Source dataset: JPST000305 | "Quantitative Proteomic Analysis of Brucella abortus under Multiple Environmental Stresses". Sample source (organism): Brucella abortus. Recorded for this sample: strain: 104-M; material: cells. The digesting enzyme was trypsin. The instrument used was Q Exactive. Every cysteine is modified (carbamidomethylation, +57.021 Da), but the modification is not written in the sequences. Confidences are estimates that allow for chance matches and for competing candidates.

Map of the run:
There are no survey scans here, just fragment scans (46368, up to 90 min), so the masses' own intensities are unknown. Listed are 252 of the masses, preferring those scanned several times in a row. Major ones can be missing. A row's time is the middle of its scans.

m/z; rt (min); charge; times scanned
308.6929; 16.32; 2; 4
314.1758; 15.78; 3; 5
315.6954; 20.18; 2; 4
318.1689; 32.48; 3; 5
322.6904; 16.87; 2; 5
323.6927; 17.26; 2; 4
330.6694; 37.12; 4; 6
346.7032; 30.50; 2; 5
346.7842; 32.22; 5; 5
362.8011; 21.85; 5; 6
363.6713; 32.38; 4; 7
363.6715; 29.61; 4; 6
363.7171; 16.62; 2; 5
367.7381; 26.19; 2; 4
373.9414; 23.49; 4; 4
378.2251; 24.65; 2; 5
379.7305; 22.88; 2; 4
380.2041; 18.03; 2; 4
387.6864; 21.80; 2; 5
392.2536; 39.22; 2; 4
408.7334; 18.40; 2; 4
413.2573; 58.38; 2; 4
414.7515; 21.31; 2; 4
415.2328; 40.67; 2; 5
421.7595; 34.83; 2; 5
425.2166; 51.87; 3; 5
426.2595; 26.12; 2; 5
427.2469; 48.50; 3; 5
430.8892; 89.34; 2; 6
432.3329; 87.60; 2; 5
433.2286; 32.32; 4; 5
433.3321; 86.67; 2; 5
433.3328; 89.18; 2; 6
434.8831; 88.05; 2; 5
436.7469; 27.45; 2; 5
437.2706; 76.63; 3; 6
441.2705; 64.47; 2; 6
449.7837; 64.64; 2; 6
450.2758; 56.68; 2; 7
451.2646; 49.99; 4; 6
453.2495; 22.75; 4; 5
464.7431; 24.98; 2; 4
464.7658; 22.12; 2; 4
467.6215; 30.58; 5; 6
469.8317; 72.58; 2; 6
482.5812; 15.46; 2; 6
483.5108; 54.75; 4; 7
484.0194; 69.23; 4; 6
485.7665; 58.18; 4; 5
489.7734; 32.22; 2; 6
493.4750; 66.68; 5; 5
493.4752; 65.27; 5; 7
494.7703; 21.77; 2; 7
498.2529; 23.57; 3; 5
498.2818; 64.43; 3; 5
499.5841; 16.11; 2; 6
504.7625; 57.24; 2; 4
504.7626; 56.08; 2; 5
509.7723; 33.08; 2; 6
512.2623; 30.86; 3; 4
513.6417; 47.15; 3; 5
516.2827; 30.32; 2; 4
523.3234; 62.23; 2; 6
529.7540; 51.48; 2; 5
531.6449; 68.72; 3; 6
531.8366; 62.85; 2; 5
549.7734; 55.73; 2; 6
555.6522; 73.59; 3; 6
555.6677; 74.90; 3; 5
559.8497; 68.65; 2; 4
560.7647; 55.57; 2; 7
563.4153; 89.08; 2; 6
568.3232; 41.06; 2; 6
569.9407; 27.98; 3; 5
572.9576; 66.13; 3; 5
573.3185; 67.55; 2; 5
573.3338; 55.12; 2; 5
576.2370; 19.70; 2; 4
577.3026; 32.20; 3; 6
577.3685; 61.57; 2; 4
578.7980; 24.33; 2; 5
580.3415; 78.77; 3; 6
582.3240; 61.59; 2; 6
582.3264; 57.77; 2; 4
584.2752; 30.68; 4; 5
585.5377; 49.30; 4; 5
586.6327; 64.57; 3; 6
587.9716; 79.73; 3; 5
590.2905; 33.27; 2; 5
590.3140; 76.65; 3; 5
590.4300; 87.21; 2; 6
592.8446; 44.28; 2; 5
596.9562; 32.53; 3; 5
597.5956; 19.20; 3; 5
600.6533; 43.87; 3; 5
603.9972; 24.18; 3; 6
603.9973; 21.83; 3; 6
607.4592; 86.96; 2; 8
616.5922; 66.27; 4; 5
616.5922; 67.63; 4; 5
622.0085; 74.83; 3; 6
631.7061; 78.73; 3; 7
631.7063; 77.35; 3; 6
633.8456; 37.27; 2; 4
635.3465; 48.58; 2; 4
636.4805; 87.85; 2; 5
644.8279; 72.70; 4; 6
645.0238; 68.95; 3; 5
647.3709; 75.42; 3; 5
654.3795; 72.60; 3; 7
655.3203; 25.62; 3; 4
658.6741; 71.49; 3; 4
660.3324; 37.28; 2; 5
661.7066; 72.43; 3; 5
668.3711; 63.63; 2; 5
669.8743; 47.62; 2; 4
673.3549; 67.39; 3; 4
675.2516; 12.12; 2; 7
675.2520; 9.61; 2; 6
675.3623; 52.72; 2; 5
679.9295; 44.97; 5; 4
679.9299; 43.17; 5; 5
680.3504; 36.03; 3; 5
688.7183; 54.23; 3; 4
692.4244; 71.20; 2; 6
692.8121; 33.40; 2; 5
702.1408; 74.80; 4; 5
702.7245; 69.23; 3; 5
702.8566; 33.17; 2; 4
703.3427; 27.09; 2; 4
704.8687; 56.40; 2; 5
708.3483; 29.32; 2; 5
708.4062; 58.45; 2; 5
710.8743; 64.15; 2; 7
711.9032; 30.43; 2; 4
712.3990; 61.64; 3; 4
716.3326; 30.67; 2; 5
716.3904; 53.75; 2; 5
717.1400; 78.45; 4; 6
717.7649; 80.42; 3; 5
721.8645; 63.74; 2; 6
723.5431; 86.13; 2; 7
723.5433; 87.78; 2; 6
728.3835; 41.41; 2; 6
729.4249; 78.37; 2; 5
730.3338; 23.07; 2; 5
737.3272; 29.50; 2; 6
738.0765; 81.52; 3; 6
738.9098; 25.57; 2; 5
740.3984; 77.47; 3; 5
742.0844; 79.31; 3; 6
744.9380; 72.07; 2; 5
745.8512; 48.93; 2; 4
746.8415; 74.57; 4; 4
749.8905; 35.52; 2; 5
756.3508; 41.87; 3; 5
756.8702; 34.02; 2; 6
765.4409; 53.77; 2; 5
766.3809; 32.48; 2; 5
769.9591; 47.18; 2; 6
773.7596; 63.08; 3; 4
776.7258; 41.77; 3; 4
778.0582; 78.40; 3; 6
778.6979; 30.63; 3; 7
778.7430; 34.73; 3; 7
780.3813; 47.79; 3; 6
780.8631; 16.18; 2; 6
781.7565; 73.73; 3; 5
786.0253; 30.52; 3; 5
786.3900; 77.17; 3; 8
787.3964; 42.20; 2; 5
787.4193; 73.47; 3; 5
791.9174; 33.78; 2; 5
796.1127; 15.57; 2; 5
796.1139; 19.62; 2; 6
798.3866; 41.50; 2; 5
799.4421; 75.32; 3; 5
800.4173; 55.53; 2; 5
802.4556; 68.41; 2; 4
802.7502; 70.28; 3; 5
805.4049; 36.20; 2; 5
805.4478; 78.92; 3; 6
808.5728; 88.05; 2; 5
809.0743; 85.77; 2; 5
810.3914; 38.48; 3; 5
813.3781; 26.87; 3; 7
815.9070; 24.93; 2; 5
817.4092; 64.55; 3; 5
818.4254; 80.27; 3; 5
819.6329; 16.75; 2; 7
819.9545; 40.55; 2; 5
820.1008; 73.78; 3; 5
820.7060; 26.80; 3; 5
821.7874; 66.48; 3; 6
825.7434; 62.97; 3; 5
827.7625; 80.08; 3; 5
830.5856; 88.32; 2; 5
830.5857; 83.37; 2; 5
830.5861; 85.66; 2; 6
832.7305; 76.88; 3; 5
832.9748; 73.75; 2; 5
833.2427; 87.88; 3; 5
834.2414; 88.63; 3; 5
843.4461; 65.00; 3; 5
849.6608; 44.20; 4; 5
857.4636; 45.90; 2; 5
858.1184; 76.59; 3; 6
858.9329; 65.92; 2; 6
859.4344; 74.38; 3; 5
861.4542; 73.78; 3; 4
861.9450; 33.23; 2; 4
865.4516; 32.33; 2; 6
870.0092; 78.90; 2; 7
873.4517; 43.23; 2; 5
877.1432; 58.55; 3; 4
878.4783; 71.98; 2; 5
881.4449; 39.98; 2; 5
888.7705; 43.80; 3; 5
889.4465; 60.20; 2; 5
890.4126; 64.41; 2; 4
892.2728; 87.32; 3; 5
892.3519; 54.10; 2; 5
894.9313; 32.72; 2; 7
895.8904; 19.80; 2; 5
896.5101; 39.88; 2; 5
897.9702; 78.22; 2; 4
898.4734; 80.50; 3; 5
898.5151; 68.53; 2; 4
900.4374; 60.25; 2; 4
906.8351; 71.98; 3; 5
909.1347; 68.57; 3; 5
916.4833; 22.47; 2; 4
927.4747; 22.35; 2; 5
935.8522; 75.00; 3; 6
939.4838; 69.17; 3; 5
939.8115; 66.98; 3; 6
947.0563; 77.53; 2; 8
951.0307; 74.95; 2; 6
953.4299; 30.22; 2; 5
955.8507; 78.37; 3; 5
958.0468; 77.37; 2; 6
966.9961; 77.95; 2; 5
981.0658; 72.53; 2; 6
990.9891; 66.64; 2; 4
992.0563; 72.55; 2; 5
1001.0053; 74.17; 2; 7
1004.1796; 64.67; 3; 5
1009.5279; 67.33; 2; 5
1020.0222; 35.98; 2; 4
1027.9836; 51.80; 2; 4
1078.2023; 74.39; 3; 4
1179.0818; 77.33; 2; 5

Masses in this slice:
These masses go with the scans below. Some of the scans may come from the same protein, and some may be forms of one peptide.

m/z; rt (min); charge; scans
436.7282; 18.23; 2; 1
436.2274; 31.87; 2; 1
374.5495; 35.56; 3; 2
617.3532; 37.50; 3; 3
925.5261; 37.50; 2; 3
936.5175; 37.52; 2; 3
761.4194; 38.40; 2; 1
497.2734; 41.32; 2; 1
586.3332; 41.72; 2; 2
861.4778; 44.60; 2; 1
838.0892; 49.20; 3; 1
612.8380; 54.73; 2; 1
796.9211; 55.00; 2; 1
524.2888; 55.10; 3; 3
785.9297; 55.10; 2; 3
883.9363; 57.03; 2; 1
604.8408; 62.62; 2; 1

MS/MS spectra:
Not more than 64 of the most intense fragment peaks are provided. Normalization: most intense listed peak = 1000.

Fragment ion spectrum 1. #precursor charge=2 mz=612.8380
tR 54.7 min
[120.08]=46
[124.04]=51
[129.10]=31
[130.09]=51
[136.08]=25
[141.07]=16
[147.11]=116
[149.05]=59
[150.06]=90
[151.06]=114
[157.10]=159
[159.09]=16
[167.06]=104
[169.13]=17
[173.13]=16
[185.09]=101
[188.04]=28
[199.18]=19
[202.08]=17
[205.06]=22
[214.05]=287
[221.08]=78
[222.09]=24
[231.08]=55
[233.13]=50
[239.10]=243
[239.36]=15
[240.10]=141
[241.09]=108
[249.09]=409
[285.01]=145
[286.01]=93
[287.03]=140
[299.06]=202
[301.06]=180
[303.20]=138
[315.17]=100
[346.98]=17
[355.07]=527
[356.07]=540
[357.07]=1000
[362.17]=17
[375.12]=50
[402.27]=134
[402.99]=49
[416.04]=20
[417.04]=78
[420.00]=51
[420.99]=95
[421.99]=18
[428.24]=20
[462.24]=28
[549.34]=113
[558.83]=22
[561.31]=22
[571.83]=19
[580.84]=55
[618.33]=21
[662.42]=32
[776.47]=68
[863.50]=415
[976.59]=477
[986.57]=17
Interpretation: TM(+15.99)ISNIFVGVK (secure, 99%)
Assignments: 976.59 -> y_9 | 863.50 -> y_8 | 249.09 -> b_2 | 303.20 -> y_3 | 402.27 -> y_4 | 147.11 -> y_1 | 549.34 -> y_5 | 185.09 -> b_2-CH4SO | 315.17 -> internal ISN | 776.47 -> y_7 | 580.84 -> precursor-CH4SO 2+ | 231.08 -> b_2-H2O | 130.09 -> y_1-NH3 | 120.08 -> imm F | 662.42 -> y_6 | 129.10 -> y_1-H2O | 462.24 -> internal SNIF | 362.17 -> b_3

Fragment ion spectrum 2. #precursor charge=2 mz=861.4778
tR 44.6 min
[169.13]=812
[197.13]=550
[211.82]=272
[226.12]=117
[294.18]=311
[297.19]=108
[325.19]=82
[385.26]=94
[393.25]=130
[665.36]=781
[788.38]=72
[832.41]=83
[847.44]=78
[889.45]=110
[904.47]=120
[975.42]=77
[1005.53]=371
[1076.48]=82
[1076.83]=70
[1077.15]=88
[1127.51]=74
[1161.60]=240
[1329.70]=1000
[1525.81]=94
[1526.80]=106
Interpretation: PVPVPAGVTGSVEGQTVK (probable, 90%)
Assignments: 1329.70 -> y_14 | 665.36 -> y_14 2+ | 197.13 -> b_2 | 1005.53 -> y_10 | 294.18 -> b_3 | 1161.60 -> y_12 | 393.25 -> b_4 | 904.47 -> y_9 | 226.12 -> internal PAG | 1526.80 -> y_16 isotope | 1525.81 -> y_16 | 325.19 -> internal VPAG | 847.44 -> y_8

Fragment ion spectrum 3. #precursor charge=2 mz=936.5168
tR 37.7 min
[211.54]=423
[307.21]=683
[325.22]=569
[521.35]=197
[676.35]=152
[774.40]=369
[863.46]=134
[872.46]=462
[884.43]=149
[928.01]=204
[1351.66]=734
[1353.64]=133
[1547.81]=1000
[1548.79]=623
Interpretation: KPVPVPAGVTGSVEGQTVK and a sodium ion in place of a proton (+21.982 Da), position not fixed by the fragments (uncertain, 40%); else other (uncertain, 60%)
Assignments: 1547.81 -> y_16 | 1351.66 -> y_14 | 307.21 -> b_3-H2O | 325.22 -> b_3 | 872.46 -> y_18 2+ | 774.40 -> y_16 2+ | 928.01 -> precursor-NH3 2+ | 521.35 -> b_5 | 676.35 -> y_14 2+ | 863.46 -> b_18 2+

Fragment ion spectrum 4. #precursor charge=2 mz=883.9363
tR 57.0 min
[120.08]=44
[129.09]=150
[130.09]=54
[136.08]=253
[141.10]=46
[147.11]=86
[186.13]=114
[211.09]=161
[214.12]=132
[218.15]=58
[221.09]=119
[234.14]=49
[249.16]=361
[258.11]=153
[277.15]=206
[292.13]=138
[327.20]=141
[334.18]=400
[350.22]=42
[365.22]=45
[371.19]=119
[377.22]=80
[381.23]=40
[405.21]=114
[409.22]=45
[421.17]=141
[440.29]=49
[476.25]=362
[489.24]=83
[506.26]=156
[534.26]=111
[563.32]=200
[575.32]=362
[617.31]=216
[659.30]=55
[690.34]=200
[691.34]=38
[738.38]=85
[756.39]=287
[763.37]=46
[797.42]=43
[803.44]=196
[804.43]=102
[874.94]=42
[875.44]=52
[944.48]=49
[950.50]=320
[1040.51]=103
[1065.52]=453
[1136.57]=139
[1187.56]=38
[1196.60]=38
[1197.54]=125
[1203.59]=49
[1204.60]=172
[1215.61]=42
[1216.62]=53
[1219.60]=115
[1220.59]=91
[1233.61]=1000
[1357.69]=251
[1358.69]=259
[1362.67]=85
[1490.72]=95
Interpretation: none found

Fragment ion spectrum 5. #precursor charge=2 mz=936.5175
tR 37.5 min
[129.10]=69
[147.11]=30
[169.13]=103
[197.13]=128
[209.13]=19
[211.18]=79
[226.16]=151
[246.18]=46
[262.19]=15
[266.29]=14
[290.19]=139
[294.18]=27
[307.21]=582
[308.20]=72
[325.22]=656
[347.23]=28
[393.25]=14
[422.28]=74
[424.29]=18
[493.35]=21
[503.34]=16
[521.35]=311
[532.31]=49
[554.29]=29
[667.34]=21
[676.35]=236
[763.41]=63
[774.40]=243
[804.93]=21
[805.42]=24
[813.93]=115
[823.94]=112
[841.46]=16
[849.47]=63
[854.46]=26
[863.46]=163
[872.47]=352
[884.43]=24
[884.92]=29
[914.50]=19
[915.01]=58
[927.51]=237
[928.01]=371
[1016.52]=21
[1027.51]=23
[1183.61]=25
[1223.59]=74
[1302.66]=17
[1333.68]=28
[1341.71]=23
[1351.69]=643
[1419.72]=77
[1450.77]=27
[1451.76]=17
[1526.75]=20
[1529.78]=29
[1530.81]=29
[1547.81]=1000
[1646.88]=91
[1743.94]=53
Interpretation: KPVPVPAGVTGSVEGQTVK with a sodium ion in place of a proton (+21.982 Da); the site is not settled (probable, 90%)
Assignments: 1547.81 -> y_16 | 325.22 -> b_3 | 1351.69 -> y_14 | 307.21 -> b_3-H2O | 928.01 -> precursor-NH3 2+ | 872.47 -> y_18 2+ | 521.35 -> b_5 | 774.40 -> y_16 2+ | 927.51 -> precursor-H2O 2+ | 676.35 -> y_14 2+ | 863.46 -> b_18 2+ | 226.16 -> b_2 | 197.13 -> internal PV | 813.93 -> b_17 2+ | 823.94 -> y_17 2+ | 169.13 -> internal PV-CO | 1646.88 -> y_17 | 422.28 -> b_4 | 308.20 -> b_3-NH3 | 129.10 -> y_1-H2O | 763.41 -> b_16 2+ | 1743.94 -> y_18 | 532.31 -> y_5 | 246.18 -> y_2 | 147.11 -> y_1 | 1529.78 -> y_16-H2O | 347.23 -> y_3 | 1333.68 -> y_14-H2O | 1450.77 -> y_15 | 294.18 -> internal PVP | 854.46 -> b_18-H2O 2+ | 1183.61 -> y_12 | 805.42 -> b_17-NH3 2+ | 1027.51 -> y_10 | 804.93 -> b_17-H2O 2+ | 667.34 -> y_14-H2O 2+ | 493.35 -> a_5 | 209.13 -> b_2-NH3 | 503.34 -> b_5-H2O | 393.25 -> internal PVPV

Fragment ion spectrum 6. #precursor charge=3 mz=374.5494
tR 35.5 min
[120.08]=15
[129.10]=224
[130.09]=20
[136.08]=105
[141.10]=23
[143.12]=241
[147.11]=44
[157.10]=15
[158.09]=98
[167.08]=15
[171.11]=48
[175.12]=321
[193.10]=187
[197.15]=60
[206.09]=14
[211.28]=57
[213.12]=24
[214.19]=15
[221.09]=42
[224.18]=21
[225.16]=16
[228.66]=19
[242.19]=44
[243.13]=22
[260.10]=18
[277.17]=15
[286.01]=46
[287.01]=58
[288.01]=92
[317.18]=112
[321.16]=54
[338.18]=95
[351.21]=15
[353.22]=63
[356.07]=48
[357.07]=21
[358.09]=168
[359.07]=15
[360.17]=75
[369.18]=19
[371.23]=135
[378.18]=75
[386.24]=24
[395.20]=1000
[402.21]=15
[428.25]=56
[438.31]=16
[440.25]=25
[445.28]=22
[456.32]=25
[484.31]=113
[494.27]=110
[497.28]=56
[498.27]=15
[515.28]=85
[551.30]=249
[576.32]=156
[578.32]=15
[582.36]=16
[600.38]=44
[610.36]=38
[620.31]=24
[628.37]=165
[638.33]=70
Interpretation: KLEISGVGYR (secure, 99%)
Assignments: 395.20 -> y_3 | 175.12 -> y_1 | 551.30 -> y_5 | 129.10 -> internal GV-CO | 193.10 -> internal GY-CO | 628.37 -> b_6 | 371.23 -> b_3 | 484.31 -> b_4 | 494.27 -> y_4 | 136.08 -> imm Y | 158.09 -> y_1-NH3 | 338.18 -> y_2 | 378.18 -> y_3-NH3 | 638.33 -> y_6 | 353.22 -> b_3-H2O | 497.28 -> y_9 2+ | 321.16 -> y_2-NH3 | 242.19 -> b_2 | 600.38 -> a_6 | 221.09 -> internal GY | 610.36 -> b_6-H2O | 456.32 -> a_4 | 620.31 -> y_6-H2O | 243.13 -> internal LE | 224.18 -> b_2-H2O | 225.16 -> b_2-NH3 | 214.19 -> a_2 | 277.17 -> b_5-H2O 2+ | 157.10 -> internal GV

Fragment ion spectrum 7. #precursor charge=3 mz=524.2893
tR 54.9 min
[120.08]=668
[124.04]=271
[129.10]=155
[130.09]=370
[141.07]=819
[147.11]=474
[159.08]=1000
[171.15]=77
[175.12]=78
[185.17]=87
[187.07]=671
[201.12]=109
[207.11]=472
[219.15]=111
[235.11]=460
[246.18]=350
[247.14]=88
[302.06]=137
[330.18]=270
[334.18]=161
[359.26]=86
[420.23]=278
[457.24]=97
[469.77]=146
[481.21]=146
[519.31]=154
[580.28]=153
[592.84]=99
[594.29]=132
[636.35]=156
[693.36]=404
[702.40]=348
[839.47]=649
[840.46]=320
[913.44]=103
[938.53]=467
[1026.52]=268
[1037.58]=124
Interpretation: GELSFVVHDEVLVK (secure, 99%)
Assignments: 159.08 -> a_2 | 187.07 -> b_2 | 120.08 -> imm F | 839.47 -> y_7 | 147.11 -> y_1 | 207.11 -> internal SF-CO | 938.53 -> y_8 | 235.11 -> internal SF | 130.09 -> y_1-NH3 | 246.18 -> y_2 | 702.40 -> y_6 | 420.23 -> y_7 2+ | 334.18 -> internal SFV | 636.35 -> y_11 2+ | 129.10 -> y_1-H2O | 519.31 -> y_9 2+ | 469.77 -> y_8 2+ | 481.21 -> internal VHDE | 219.15 -> internal FV-CO | 201.12 -> internal LS | 592.84 -> y_10 2+ | 247.14 -> internal FV | 359.26 -> y_3

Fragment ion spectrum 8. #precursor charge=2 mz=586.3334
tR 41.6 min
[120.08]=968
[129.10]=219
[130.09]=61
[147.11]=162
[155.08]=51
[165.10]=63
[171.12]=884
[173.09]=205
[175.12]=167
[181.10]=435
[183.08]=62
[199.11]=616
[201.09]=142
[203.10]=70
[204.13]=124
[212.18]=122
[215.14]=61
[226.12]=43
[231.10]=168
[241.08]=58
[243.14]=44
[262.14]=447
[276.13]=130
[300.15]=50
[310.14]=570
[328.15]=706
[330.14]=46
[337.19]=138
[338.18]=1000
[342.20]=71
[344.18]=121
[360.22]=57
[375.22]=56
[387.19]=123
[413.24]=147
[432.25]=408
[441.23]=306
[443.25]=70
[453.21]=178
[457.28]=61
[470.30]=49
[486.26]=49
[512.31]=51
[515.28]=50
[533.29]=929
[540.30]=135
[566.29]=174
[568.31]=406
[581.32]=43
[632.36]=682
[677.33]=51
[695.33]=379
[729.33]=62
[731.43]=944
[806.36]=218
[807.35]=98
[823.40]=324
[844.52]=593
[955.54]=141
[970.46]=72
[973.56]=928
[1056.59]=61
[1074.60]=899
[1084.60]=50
Interpretation: PTEIVVTGIDK (secure, 99%)
Assignments: 731.43 -> y_7 | 533.29 -> y_5 | 973.56 -> y_9 | 1074.60 -> y_10 | 328.15 -> b_3 | 632.36 -> y_6 | 199.11 -> b_2 | 844.52 -> y_8 | 310.14 -> b_3-H2O | 262.14 -> y_2 | 181.10 -> b_2-H2O | 432.25 -> y_4 | 441.23 -> b_4 | 129.10 -> y_1-H2O | 231.10 -> internal TE | 147.11 -> y_1 | 413.24 -> a_4 | 955.54 -> y_9-H2O | 540.30 -> b_5 | 387.19 -> internal TGID | 344.18 -> internal TEI | 342.20 -> internal EIV | 443.25 -> internal TEIV | 203.10 -> internal TE-CO | 130.09 -> y_1-NH3 | 215.14 -> internal EI-CO | 1056.59 -> y_10-H2O | 375.22 -> y_3 | 512.31 -> a_5 | 515.28 -> y_5-H2O | 300.15 -> a_3 | 243.14 -> internal EI

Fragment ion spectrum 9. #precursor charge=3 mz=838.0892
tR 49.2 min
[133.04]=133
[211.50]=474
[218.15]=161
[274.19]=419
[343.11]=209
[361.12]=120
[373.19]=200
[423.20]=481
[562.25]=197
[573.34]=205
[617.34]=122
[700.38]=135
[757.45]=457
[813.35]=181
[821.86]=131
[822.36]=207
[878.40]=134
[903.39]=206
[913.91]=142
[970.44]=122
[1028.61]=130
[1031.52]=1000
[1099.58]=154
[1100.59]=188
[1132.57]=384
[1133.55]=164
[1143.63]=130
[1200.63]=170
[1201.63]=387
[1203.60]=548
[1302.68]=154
Interpretation: GDLHIDDHHTVEDTGIALGQAVAK (probable, 90%)
Assignments: 423.20 -> b_4 | 757.45 -> y_8 | 822.36 -> b_15 2+ isotope | 903.39 -> b_8 | 573.34 -> y_6 | 562.25 -> b_10-H2O 2+ | 218.15 -> y_2 | 913.91 -> b_17 2+ | 878.40 -> b_16 2+ | 821.86 -> b_15 2+ | 1028.61 -> y_11 | 1143.63 -> y_12 | 970.44 -> b_18 2+

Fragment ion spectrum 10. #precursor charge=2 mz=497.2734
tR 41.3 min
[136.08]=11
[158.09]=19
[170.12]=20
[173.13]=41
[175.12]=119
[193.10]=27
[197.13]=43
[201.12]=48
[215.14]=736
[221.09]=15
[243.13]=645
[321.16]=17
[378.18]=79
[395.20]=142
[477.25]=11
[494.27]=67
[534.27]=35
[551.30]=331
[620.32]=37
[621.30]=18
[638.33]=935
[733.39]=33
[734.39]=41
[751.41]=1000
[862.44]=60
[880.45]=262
Relative to scan 6, this peptide measures about 128.09 Da lighter. The peaks in common include scan 6's y_1, y_3, y_4, y_5 and y_6. Shifted by that mass: that scan's b_3 to 243.13 (b_2 here).
Interpretation: LEISGVGYR (secure, 99%)
Assignments: 751.41 -> y_7 | 638.33 -> y_6 | 215.14 -> a_2 | 243.13 -> b_2 | 551.30 -> y_5 | 880.45 -> y_8 | 395.20 -> y_3 | 175.12 -> y_1 | 378.18 -> y_3-NH3 | 494.27 -> y_4 | 862.44 -> y_8-H2O | 201.12 -> internal IS | 173.13 -> internal IS-CO | 734.39 -> y_7-NH3 | 620.32 -> y_6-H2O | 534.27 -> y_5-NH3 | 733.39 -> y_7-H2O | 193.10 -> internal GY-CO | 158.09 -> y_1-NH3 | 621.30 -> y_6-NH3 | 321.16 -> y_2-NH3 | 221.09 -> internal GY | 477.25 -> y_4-NH3 | 136.08 -> imm Y

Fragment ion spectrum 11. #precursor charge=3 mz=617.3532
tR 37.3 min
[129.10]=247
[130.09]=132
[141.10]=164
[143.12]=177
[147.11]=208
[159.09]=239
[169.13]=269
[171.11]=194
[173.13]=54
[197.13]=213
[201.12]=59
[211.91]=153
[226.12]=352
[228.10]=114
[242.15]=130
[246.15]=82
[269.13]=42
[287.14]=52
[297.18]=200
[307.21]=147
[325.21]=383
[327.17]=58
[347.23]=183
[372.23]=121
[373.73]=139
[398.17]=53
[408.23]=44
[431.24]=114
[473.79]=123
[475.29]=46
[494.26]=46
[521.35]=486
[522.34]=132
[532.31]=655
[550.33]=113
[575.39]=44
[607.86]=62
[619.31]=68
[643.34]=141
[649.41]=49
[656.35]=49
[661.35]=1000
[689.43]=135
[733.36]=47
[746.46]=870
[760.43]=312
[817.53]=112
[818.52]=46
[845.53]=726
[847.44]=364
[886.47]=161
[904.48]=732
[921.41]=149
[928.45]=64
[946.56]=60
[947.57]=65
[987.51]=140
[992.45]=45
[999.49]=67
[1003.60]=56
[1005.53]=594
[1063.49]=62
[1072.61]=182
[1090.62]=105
Relative to scan 5, the neutral mass is about 21.98 Da lighter. Recurring here: scan 5's b_5, y_1, y_3 and y_5. Shifted by that mass: that scan's y_10 to 1005.53.
Interpretation: KPVPVPAGVTGSVEGQTVK (secure, 99%)
Assignments: 661.35 -> y_6 | 746.46 -> b_8 | 904.48 -> y_9 | 845.53 -> b_9 | 532.31 -> y_5 | 1005.53 -> y_10 | 521.35 -> b_5 | 847.44 -> y_8 | 760.43 -> y_7 | 129.10 -> y_1-H2O | 197.13 -> internal PV | 147.11 -> y_1 | 347.23 -> y_3 | 1072.61 -> b_12-H2O | 886.47 -> y_9-H2O | 307.21 -> b_3-H2O | 643.34 -> y_6-H2O | 987.51 -> y_10-H2O | 373.73 -> b_8 2+ | 689.43 -> b_7 | 130.09 -> y_1-NH3 | 473.79 -> b_10 2+ | 817.53 -> a_9 | 1090.62 -> b_12 | 947.57 -> b_10 isotope | 946.56 -> b_10 | 201.12 -> internal VT | 1003.60 -> b_11 | 173.13 -> internal VT-CO | 287.14 -> internal GQT | 656.35 -> y_14-H2O 2+ | 475.29 -> y_4 | 494.26 -> y_10-H2O 2+ | 269.13 -> internal GQT-H2O

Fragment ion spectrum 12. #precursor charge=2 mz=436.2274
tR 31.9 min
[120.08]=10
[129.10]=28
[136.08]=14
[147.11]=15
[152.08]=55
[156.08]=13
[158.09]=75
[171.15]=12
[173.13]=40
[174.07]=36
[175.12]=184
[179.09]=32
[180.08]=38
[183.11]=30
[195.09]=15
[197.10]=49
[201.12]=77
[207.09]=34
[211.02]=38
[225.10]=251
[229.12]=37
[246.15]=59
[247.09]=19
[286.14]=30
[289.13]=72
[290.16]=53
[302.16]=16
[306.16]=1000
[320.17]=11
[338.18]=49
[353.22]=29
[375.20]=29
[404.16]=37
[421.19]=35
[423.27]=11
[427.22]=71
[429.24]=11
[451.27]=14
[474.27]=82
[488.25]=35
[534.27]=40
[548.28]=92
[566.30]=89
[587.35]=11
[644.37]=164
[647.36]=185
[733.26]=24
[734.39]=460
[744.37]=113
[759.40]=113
Interpretation: HSLIDMR (secure, 99%)
Assignments: 306.16 -> y_2 | 734.39 -> y_6 | 225.10 -> b_2 | 647.36 -> y_5 | 175.12 -> y_1 | 548.28 -> b_5-H2O | 566.30 -> b_5 | 201.12 -> internal SL | 158.09 -> y_1-NH3 | 289.13 -> y_2-NH3 | 427.22 -> precursor-H2O 2+ | 197.10 -> a_2 | 338.18 -> b_3 | 534.27 -> y_4 | 173.13 -> internal SL-CO | 229.12 -> internal ID | 404.16 -> y_3-NH3 | 421.19 -> y_3 | 207.09 -> b_2-H2O | 183.11 -> internal SL-H2O | 451.27 -> b_4 | 320.17 -> b_3-H2O | 429.24 -> internal SLID | 423.27 -> a_4

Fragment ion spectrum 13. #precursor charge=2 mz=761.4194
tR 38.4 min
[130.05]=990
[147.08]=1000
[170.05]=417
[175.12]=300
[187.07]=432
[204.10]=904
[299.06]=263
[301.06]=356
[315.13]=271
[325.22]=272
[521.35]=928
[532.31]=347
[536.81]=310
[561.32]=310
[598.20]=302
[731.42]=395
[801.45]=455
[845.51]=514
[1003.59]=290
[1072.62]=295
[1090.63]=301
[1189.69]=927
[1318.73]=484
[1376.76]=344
Compared with scan 11, this peptide measures about 328.21 Da lighter. The peaks in common include that scan's b_5, b_9, b_11 and b_12. Shifted by that mass: that scan's y_4 to 147.08 (y_1 here), y_5 to 204.10 (y_2 here).
Interpretation: KPVPVPAGVTGSVEGQ (secure, 99%)
Assignments: 147.08 -> y_1 | 130.05 -> y_1-NH3 | 521.35 -> b_5 | 1189.69 -> b_13 | 204.10 -> y_2 | 845.51 -> b_9 | 1318.73 -> b_14 | 187.07 -> y_2-NH3 | 536.81 -> b_12-H2O 2+ | 1090.63 -> b_12 | 1072.62 -> b_12-H2O | 1003.59 -> b_11 | 325.22 -> b_3 | 315.13 -> y_3-H2O

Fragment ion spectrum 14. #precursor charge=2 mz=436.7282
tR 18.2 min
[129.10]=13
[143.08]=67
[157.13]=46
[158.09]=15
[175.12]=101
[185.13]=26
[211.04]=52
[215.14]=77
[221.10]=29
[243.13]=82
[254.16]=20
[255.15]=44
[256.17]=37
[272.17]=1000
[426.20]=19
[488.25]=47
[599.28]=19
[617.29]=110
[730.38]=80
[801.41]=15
Interpretation: AALETDPR (secure, 99%)
Assignments: 272.17 -> y_2 | 617.29 -> y_5 | 175.12 -> y_1 | 243.13 -> internal LE | 730.38 -> y_6 | 215.14 -> internal LE-CO | 143.08 -> b_2 | 488.25 -> y_4 | 157.13 -> internal AL-CO | 255.15 -> y_2-NH3 | 256.17 -> b_3 | 185.13 -> internal AL | 254.16 -> y_2-H2O | 599.28 -> y_5-H2O | 158.09 -> y_1-NH3 | 801.41 -> y_7

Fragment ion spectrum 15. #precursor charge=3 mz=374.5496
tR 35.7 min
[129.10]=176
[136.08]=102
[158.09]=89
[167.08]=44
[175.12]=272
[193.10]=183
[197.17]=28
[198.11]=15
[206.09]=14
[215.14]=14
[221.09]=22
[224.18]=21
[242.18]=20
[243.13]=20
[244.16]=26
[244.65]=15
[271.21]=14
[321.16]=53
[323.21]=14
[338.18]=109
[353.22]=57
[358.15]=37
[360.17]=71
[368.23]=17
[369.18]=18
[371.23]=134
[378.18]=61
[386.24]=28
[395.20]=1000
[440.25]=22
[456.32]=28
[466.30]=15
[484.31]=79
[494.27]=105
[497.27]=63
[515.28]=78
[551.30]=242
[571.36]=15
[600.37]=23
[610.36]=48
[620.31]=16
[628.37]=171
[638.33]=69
The same precursor as scan 6 and at about the same time. Shared peaks include scan 6's b_6, y_1, y_2, y_3, y_4, y_5, y_6 and y_9 2+.
Interpretation: KLEISGVGYR (secure, 99%)
Assignments: 395.20 -> y_3 | 175.12 -> y_1 | 551.30 -> y_5 | 193.10 -> internal GY-CO | 628.37 -> b_6 | 371.23 -> b_3 | 338.18 -> y_2 | 494.27 -> y_4 | 136.08 -> imm Y | 158.09 -> y_1-NH3 | 484.31 -> b_4 | 638.33 -> y_6 | 497.27 -> y_9 2+ | 378.18 -> y_3-NH3 | 353.22 -> b_3-H2O | 321.16 -> y_2-NH3 | 610.36 -> b_6-H2O | 456.32 -> a_4 | 221.09 -> internal GY | 224.18 -> b_2-H2O | 243.13 -> internal LE | 242.18 -> b_2 | 198.11 -> y_3 2+ | 466.30 -> b_4-H2O | 571.36 -> b_5 | 215.14 -> internal LE-CO

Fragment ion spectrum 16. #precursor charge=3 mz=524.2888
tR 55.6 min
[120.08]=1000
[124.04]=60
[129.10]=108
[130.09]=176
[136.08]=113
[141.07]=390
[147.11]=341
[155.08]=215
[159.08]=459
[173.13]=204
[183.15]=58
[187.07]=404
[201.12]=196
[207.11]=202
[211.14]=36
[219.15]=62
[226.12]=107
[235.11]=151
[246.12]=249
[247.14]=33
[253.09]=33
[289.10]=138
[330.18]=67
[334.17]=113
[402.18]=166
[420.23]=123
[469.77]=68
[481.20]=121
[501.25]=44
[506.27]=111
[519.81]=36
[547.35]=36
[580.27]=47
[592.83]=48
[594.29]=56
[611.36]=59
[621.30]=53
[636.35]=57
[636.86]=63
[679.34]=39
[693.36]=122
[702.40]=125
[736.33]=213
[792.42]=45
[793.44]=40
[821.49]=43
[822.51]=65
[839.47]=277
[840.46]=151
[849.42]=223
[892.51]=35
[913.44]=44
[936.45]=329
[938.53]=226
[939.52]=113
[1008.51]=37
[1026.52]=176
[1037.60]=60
The same precursor as scan 7. Recurring here: scan 7's y_1, y_6, y_7, y_7 2+, y_8, y_8 2+, y_10 2+ and y_11 2+.
Interpretation: GELSFVVHDEVLVK (secure, 99%)
Assignments: 120.08 -> imm F | 159.08 -> a_2 | 187.07 -> b_2 | 147.11 -> y_1 | 839.47 -> y_7 | 938.53 -> y_8 | 207.11 -> internal SF-CO | 130.09 -> y_1-NH3 | 235.11 -> internal SF | 702.40 -> y_6 | 420.23 -> y_7 2+ | 481.20 -> internal VHDE | 334.17 -> internal SFV | 129.10 -> y_1-H2O | 469.77 -> y_8 2+ | 636.86 -> y_11 2+ isotope | 219.15 -> internal FV-CO | 1037.60 -> y_9 | 636.35 -> y_11 2+ | 592.83 -> y_10 2+ | 247.14 -> internal FV | 253.09 -> internal HD
Likely interfering peptide: ISIDDMLSR, 2+, precursor 525.27. Ions: 201.12 -> b_2 | 506.27 -> y_4 | 621.30 -> y_5 | 736.33 -> y_6 | 849.42 -> y_7

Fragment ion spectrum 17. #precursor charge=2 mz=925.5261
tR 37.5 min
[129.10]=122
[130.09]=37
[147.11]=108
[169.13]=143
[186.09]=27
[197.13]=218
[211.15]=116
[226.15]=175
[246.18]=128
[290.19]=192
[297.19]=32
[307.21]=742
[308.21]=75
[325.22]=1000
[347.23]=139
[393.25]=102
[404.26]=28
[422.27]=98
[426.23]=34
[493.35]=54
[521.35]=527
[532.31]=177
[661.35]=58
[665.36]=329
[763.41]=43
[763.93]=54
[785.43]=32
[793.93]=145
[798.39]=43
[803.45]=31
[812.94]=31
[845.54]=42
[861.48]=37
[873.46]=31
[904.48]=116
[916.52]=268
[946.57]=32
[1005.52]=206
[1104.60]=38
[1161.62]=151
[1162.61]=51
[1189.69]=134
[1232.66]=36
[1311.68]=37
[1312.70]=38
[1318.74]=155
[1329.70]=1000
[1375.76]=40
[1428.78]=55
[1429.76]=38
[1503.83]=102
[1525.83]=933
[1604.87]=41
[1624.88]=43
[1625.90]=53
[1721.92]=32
The same neutral mass as scan 11, in a different charge state and at about the same time. Shared peaks include scan 11's b_9, b_10, y_1, y_3, y_5, y_6, y_9 and y_10.
Interpretation: KPVPVPAGVTGSVEGQTVK (secure, 99%)
Assignments: 325.22 -> b_3 | 1329.70 -> y_14 | 1525.83 -> y_16 | 307.21 -> b_3-H2O | 521.35 -> b_5 | 665.36 -> y_14 2+ | 916.52 -> precursor-H2O 2+ | 197.13 -> internal PV | 1005.52 -> y_10 | 532.31 -> y_5 | 1318.74 -> b_14 | 1161.62 -> y_12 | 793.93 -> b_17-H2O 2+ | 169.13 -> internal PV-CO | 347.23 -> y_3 | 1189.69 -> b_13 | 246.18 -> y_2 | 129.10 -> y_1-H2O | 904.48 -> y_9 | 147.11 -> y_1 | 1503.83 -> b_16 | 393.25 -> internal PVPV | 422.27 -> b_4 | 661.35 -> y_6 | 1428.78 -> y_15 | 493.35 -> a_5 | 1624.88 -> y_17 | 763.41 -> y_16 2+ | 845.54 -> b_9 | 1604.87 -> b_17 | 1375.76 -> b_15 | 1104.60 -> y_11 | 130.09 -> y_1-NH3 | 1311.68 -> y_14-H2O | 861.48 -> y_18 2+ | 1232.66 -> y_13 | 946.57 -> b_10 | 1721.92 -> y_18 | 812.94 -> y_17 2+ | 404.26 -> b_4-H2O

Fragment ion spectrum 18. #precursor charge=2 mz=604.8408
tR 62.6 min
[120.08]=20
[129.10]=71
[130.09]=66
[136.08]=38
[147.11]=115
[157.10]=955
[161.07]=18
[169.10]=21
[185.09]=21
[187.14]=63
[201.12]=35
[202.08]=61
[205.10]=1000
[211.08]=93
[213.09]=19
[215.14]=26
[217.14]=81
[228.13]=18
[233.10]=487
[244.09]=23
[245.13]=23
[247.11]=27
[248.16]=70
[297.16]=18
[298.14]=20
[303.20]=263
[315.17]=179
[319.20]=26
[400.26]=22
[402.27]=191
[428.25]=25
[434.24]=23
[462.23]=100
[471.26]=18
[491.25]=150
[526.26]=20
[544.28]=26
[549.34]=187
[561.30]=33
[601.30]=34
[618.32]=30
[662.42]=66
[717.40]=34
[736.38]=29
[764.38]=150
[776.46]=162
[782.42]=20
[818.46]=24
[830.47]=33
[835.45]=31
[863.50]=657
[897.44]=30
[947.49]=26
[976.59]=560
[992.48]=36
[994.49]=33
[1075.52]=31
Against scan 1, the neutral mass is about 15.99 Da lighter. The peaks in common include that scan's y_1, y_3, y_4, y_5, y_6, y_7, y_8 and y_9. Moved by the same mass: that scan's b_2 to 233.10.
Interpretation: TMISNIFVGVK (secure, 99%)
Assignments: 205.10 -> a_2 | 157.10 -> internal VG | 863.50 -> y_8 | 976.59 -> y_9 | 233.10 -> b_2 | 303.20 -> y_3 | 402.27 -> y_4 | 549.34 -> y_5 | 315.17 -> internal ISN | 776.46 -> y_7 | 147.11 -> y_1 | 462.23 -> internal SNIF | 217.14 -> internal MI-CO | 129.10 -> y_1-H2O | 662.42 -> y_6 | 130.09 -> y_1-NH3 | 202.08 -> internal SN | 201.12 -> internal IS | 428.25 -> internal ISNI | 245.13 -> internal MI | 120.08 -> imm F | 228.13 -> internal NI | 297.16 -> internal ISN-H2O
Likely interfering peptide: YFRPAEVETLLGDATK, 3+, precursor 603.99. Ions: 248.16 -> y_2 | 319.20 -> y_3 | 491.25 -> y_5 | 764.38 -> b_6 | 818.46 -> y_8 | 992.48 -> b_8

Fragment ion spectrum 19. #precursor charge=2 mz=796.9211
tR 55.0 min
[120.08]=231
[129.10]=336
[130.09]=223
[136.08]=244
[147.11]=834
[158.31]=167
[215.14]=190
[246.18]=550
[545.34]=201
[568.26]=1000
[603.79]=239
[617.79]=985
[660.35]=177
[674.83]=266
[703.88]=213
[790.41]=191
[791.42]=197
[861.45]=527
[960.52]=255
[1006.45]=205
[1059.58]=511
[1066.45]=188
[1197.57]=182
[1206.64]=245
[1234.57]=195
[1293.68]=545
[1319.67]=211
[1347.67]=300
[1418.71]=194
Against scan 7, this peptide measures about 21.98 Da heavier. Shared peaks include that scan's y_1 and y_2. Moved by the same mass: scan 7's y_7 to 861.45, y_8 to 960.52.
Interpretation: GELSFVVHDEVLVK with a sodium ion in place of a proton (+21.982 Da) (unlocalised) (probable, 90%)
Assignments: 568.26 -> b_10 2+ | 617.79 -> b_11 2+ | 147.11 -> y_1 | 246.18 -> y_2 | 1293.68 -> y_11 | 861.45 -> y_7 | 1059.58 -> y_9 | 129.10 -> y_1-H2O | 1347.67 -> b_12 | 960.52 -> y_8 | 1206.64 -> y_10 | 120.08 -> imm F | 130.09 -> y_1-NH3 | 703.88 -> y_12 2+ | 1319.67 -> a_12 | 1006.45 -> b_9 | 1234.57 -> b_11

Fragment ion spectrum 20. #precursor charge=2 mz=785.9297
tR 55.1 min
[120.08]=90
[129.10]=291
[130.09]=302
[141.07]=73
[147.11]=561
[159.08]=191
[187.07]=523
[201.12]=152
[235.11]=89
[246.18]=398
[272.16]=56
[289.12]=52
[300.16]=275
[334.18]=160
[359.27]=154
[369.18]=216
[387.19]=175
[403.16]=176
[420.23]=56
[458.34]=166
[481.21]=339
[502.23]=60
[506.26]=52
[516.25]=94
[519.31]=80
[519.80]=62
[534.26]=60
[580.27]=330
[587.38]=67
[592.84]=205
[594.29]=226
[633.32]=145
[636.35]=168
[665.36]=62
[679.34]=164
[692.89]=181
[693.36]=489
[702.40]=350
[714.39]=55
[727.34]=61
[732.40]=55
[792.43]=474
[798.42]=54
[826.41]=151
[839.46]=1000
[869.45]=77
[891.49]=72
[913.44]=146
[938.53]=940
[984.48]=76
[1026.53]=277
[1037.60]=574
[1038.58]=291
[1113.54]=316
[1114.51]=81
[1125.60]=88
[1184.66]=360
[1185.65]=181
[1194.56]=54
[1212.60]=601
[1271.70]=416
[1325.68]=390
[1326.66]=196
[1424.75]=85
The same neutral mass as scan 16, at another charge. Recurring here: scan 16's y_1, y_6, y_7, y_7 2+, y_8, y_9, y_10 2+ and y_11 2+.
Interpretation: GELSFVVHDEVLVK (secure, 99%)
Assignments: 839.46 -> y_7 | 938.53 -> y_8 | 1212.60 -> b_11 | 1037.60 -> y_9 | 147.11 -> y_1 | 187.07 -> b_2 | 1271.70 -> y_11 | 246.18 -> y_2 | 1325.68 -> b_12 | 1184.66 -> y_10 | 702.40 -> y_6 | 481.21 -> internal VHDE | 1113.54 -> b_10 | 130.09 -> y_1-NH3 | 129.10 -> y_1-H2O | 300.16 -> b_3 | 369.18 -> b_4-H2O | 592.84 -> y_10 2+ | 159.08 -> a_2 | 692.89 -> y_12 2+ | 387.19 -> b_4 | 636.35 -> y_11 2+ | 458.34 -> y_4 | 334.18 -> internal SFV | 359.27 -> y_3 | 201.12 -> internal LS | 633.32 -> b_6 | 516.25 -> b_5-H2O | 120.08 -> imm F | 235.11 -> internal SF | 1424.75 -> b_13 | 519.31 -> y_9 2+ | 869.45 -> b_8 | 984.48 -> b_9 | 587.38 -> y_5 | 534.26 -> b_5 | 420.23 -> y_7 2+ | 272.16 -> a_3 | 714.39 -> b_7-H2O | 732.40 -> b_7 | 1194.56 -> b_11-H2O | 506.26 -> a_5

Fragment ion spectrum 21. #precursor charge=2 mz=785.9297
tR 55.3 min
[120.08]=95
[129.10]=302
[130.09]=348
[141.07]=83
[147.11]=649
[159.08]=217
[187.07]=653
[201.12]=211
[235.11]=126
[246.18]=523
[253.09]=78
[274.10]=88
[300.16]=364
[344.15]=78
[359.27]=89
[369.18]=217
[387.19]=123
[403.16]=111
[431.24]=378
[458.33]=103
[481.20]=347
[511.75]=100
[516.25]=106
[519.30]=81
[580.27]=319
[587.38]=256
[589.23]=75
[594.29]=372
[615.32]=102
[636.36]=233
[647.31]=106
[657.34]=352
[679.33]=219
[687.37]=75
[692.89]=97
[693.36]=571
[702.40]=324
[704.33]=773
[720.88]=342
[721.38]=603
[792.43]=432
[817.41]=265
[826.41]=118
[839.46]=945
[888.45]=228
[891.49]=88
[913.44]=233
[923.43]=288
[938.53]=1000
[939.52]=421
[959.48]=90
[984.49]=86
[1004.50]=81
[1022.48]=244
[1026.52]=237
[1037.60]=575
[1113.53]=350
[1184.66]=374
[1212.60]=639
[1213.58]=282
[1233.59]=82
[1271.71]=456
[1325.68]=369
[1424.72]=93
The same precursor as scan 20 and at about the same time. The peaks in common include scan 20's y_7, y_8, y_9, y_9 2+, y_10, y_11, y_11 2+ and y_12 2+.
Interpretation: GELSFVVHDEVLVK (secure, 99%)
Assignments: 938.53 -> y_8 | 839.46 -> y_7 | 187.07 -> b_2 | 147.11 -> y_1 | 1212.60 -> b_11 | 1037.60 -> y_9 | 246.18 -> y_2 | 1271.71 -> y_11 | 1184.66 -> y_10 | 1325.68 -> b_12 | 300.16 -> b_3 | 1113.53 -> b_10 | 130.09 -> y_1-NH3 | 481.20 -> internal VHDE | 702.40 -> y_6 | 129.10 -> y_1-H2O | 587.38 -> y_5 | 636.36 -> y_11 2+ | 159.08 -> a_2 | 369.18 -> b_4-H2O | 201.12 -> internal LS | 235.11 -> internal SF | 387.19 -> b_4 | 516.25 -> b_5-H2O | 458.33 -> y_4 | 615.32 -> b_6-H2O | 692.89 -> y_12 2+ | 120.08 -> imm F | 359.27 -> y_3 | 984.49 -> b_9 | 519.30 -> y_9 2+ | 253.09 -> internal HD | 344.15 -> internal DEV

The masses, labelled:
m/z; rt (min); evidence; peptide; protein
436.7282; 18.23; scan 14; AALETDPR; hisB
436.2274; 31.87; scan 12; HSLIDMR; hisB
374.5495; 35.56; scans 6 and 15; KLEISGVGYR; rplF
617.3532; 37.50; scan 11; KPVPVPAGVTGSVEGQTVK; rplF
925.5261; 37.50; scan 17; KPVPVPAGVTGSVEGQTVK; rplF
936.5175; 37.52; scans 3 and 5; KPVPVPAGVTGSVEGQTVK with a sodium ion in place of a proton (+21.982 Da); the site is not settled; rplF
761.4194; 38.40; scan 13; KPVPVPAGVTGSVEGQ; rplF
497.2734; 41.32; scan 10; LEISGVGYR; rplF
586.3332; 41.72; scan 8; PTEIVVTGIDK; rplF
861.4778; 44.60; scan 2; PVPVPAGVTGSVEGQTVK; rplF
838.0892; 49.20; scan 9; GDLHIDDHHTVEDTGIALGQAVAK; hisB
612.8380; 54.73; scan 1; TM(+15.99)ISNIFVGVK; rplF
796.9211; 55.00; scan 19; GELSFVVHDEVLVK plus a sodium ion in place of a proton (+21.982 Da), site not determined; rplF
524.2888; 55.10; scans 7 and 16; GELSFVVHDEVLVK; rplF
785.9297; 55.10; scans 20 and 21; GELSFVVHDEVLVK; rplF
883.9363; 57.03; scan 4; unlabelled; -
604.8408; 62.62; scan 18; TMISNIFVGVK; rplF

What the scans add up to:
- Scans 1, 2, 5, 6, 7, 8, 10, 11, 13, 15, 16, 17, 18, 19, 20 and 21: 8 peptides of Large ribosomal subunit protein uL6 (rplF, Q57CS3). These scans cover residues 7-25, 31-44, 70-80, 86-95 and 128-138 of its 177 residues. Scan 3 may belong here too.
- Scans 9, 12 and 14: 3 peptides of Imidazoleglycerol-phosphate dehydratase (hisB, Q57AH7). These scans cover residues 51-57, 62-85 and 181-188 of its 202 residues.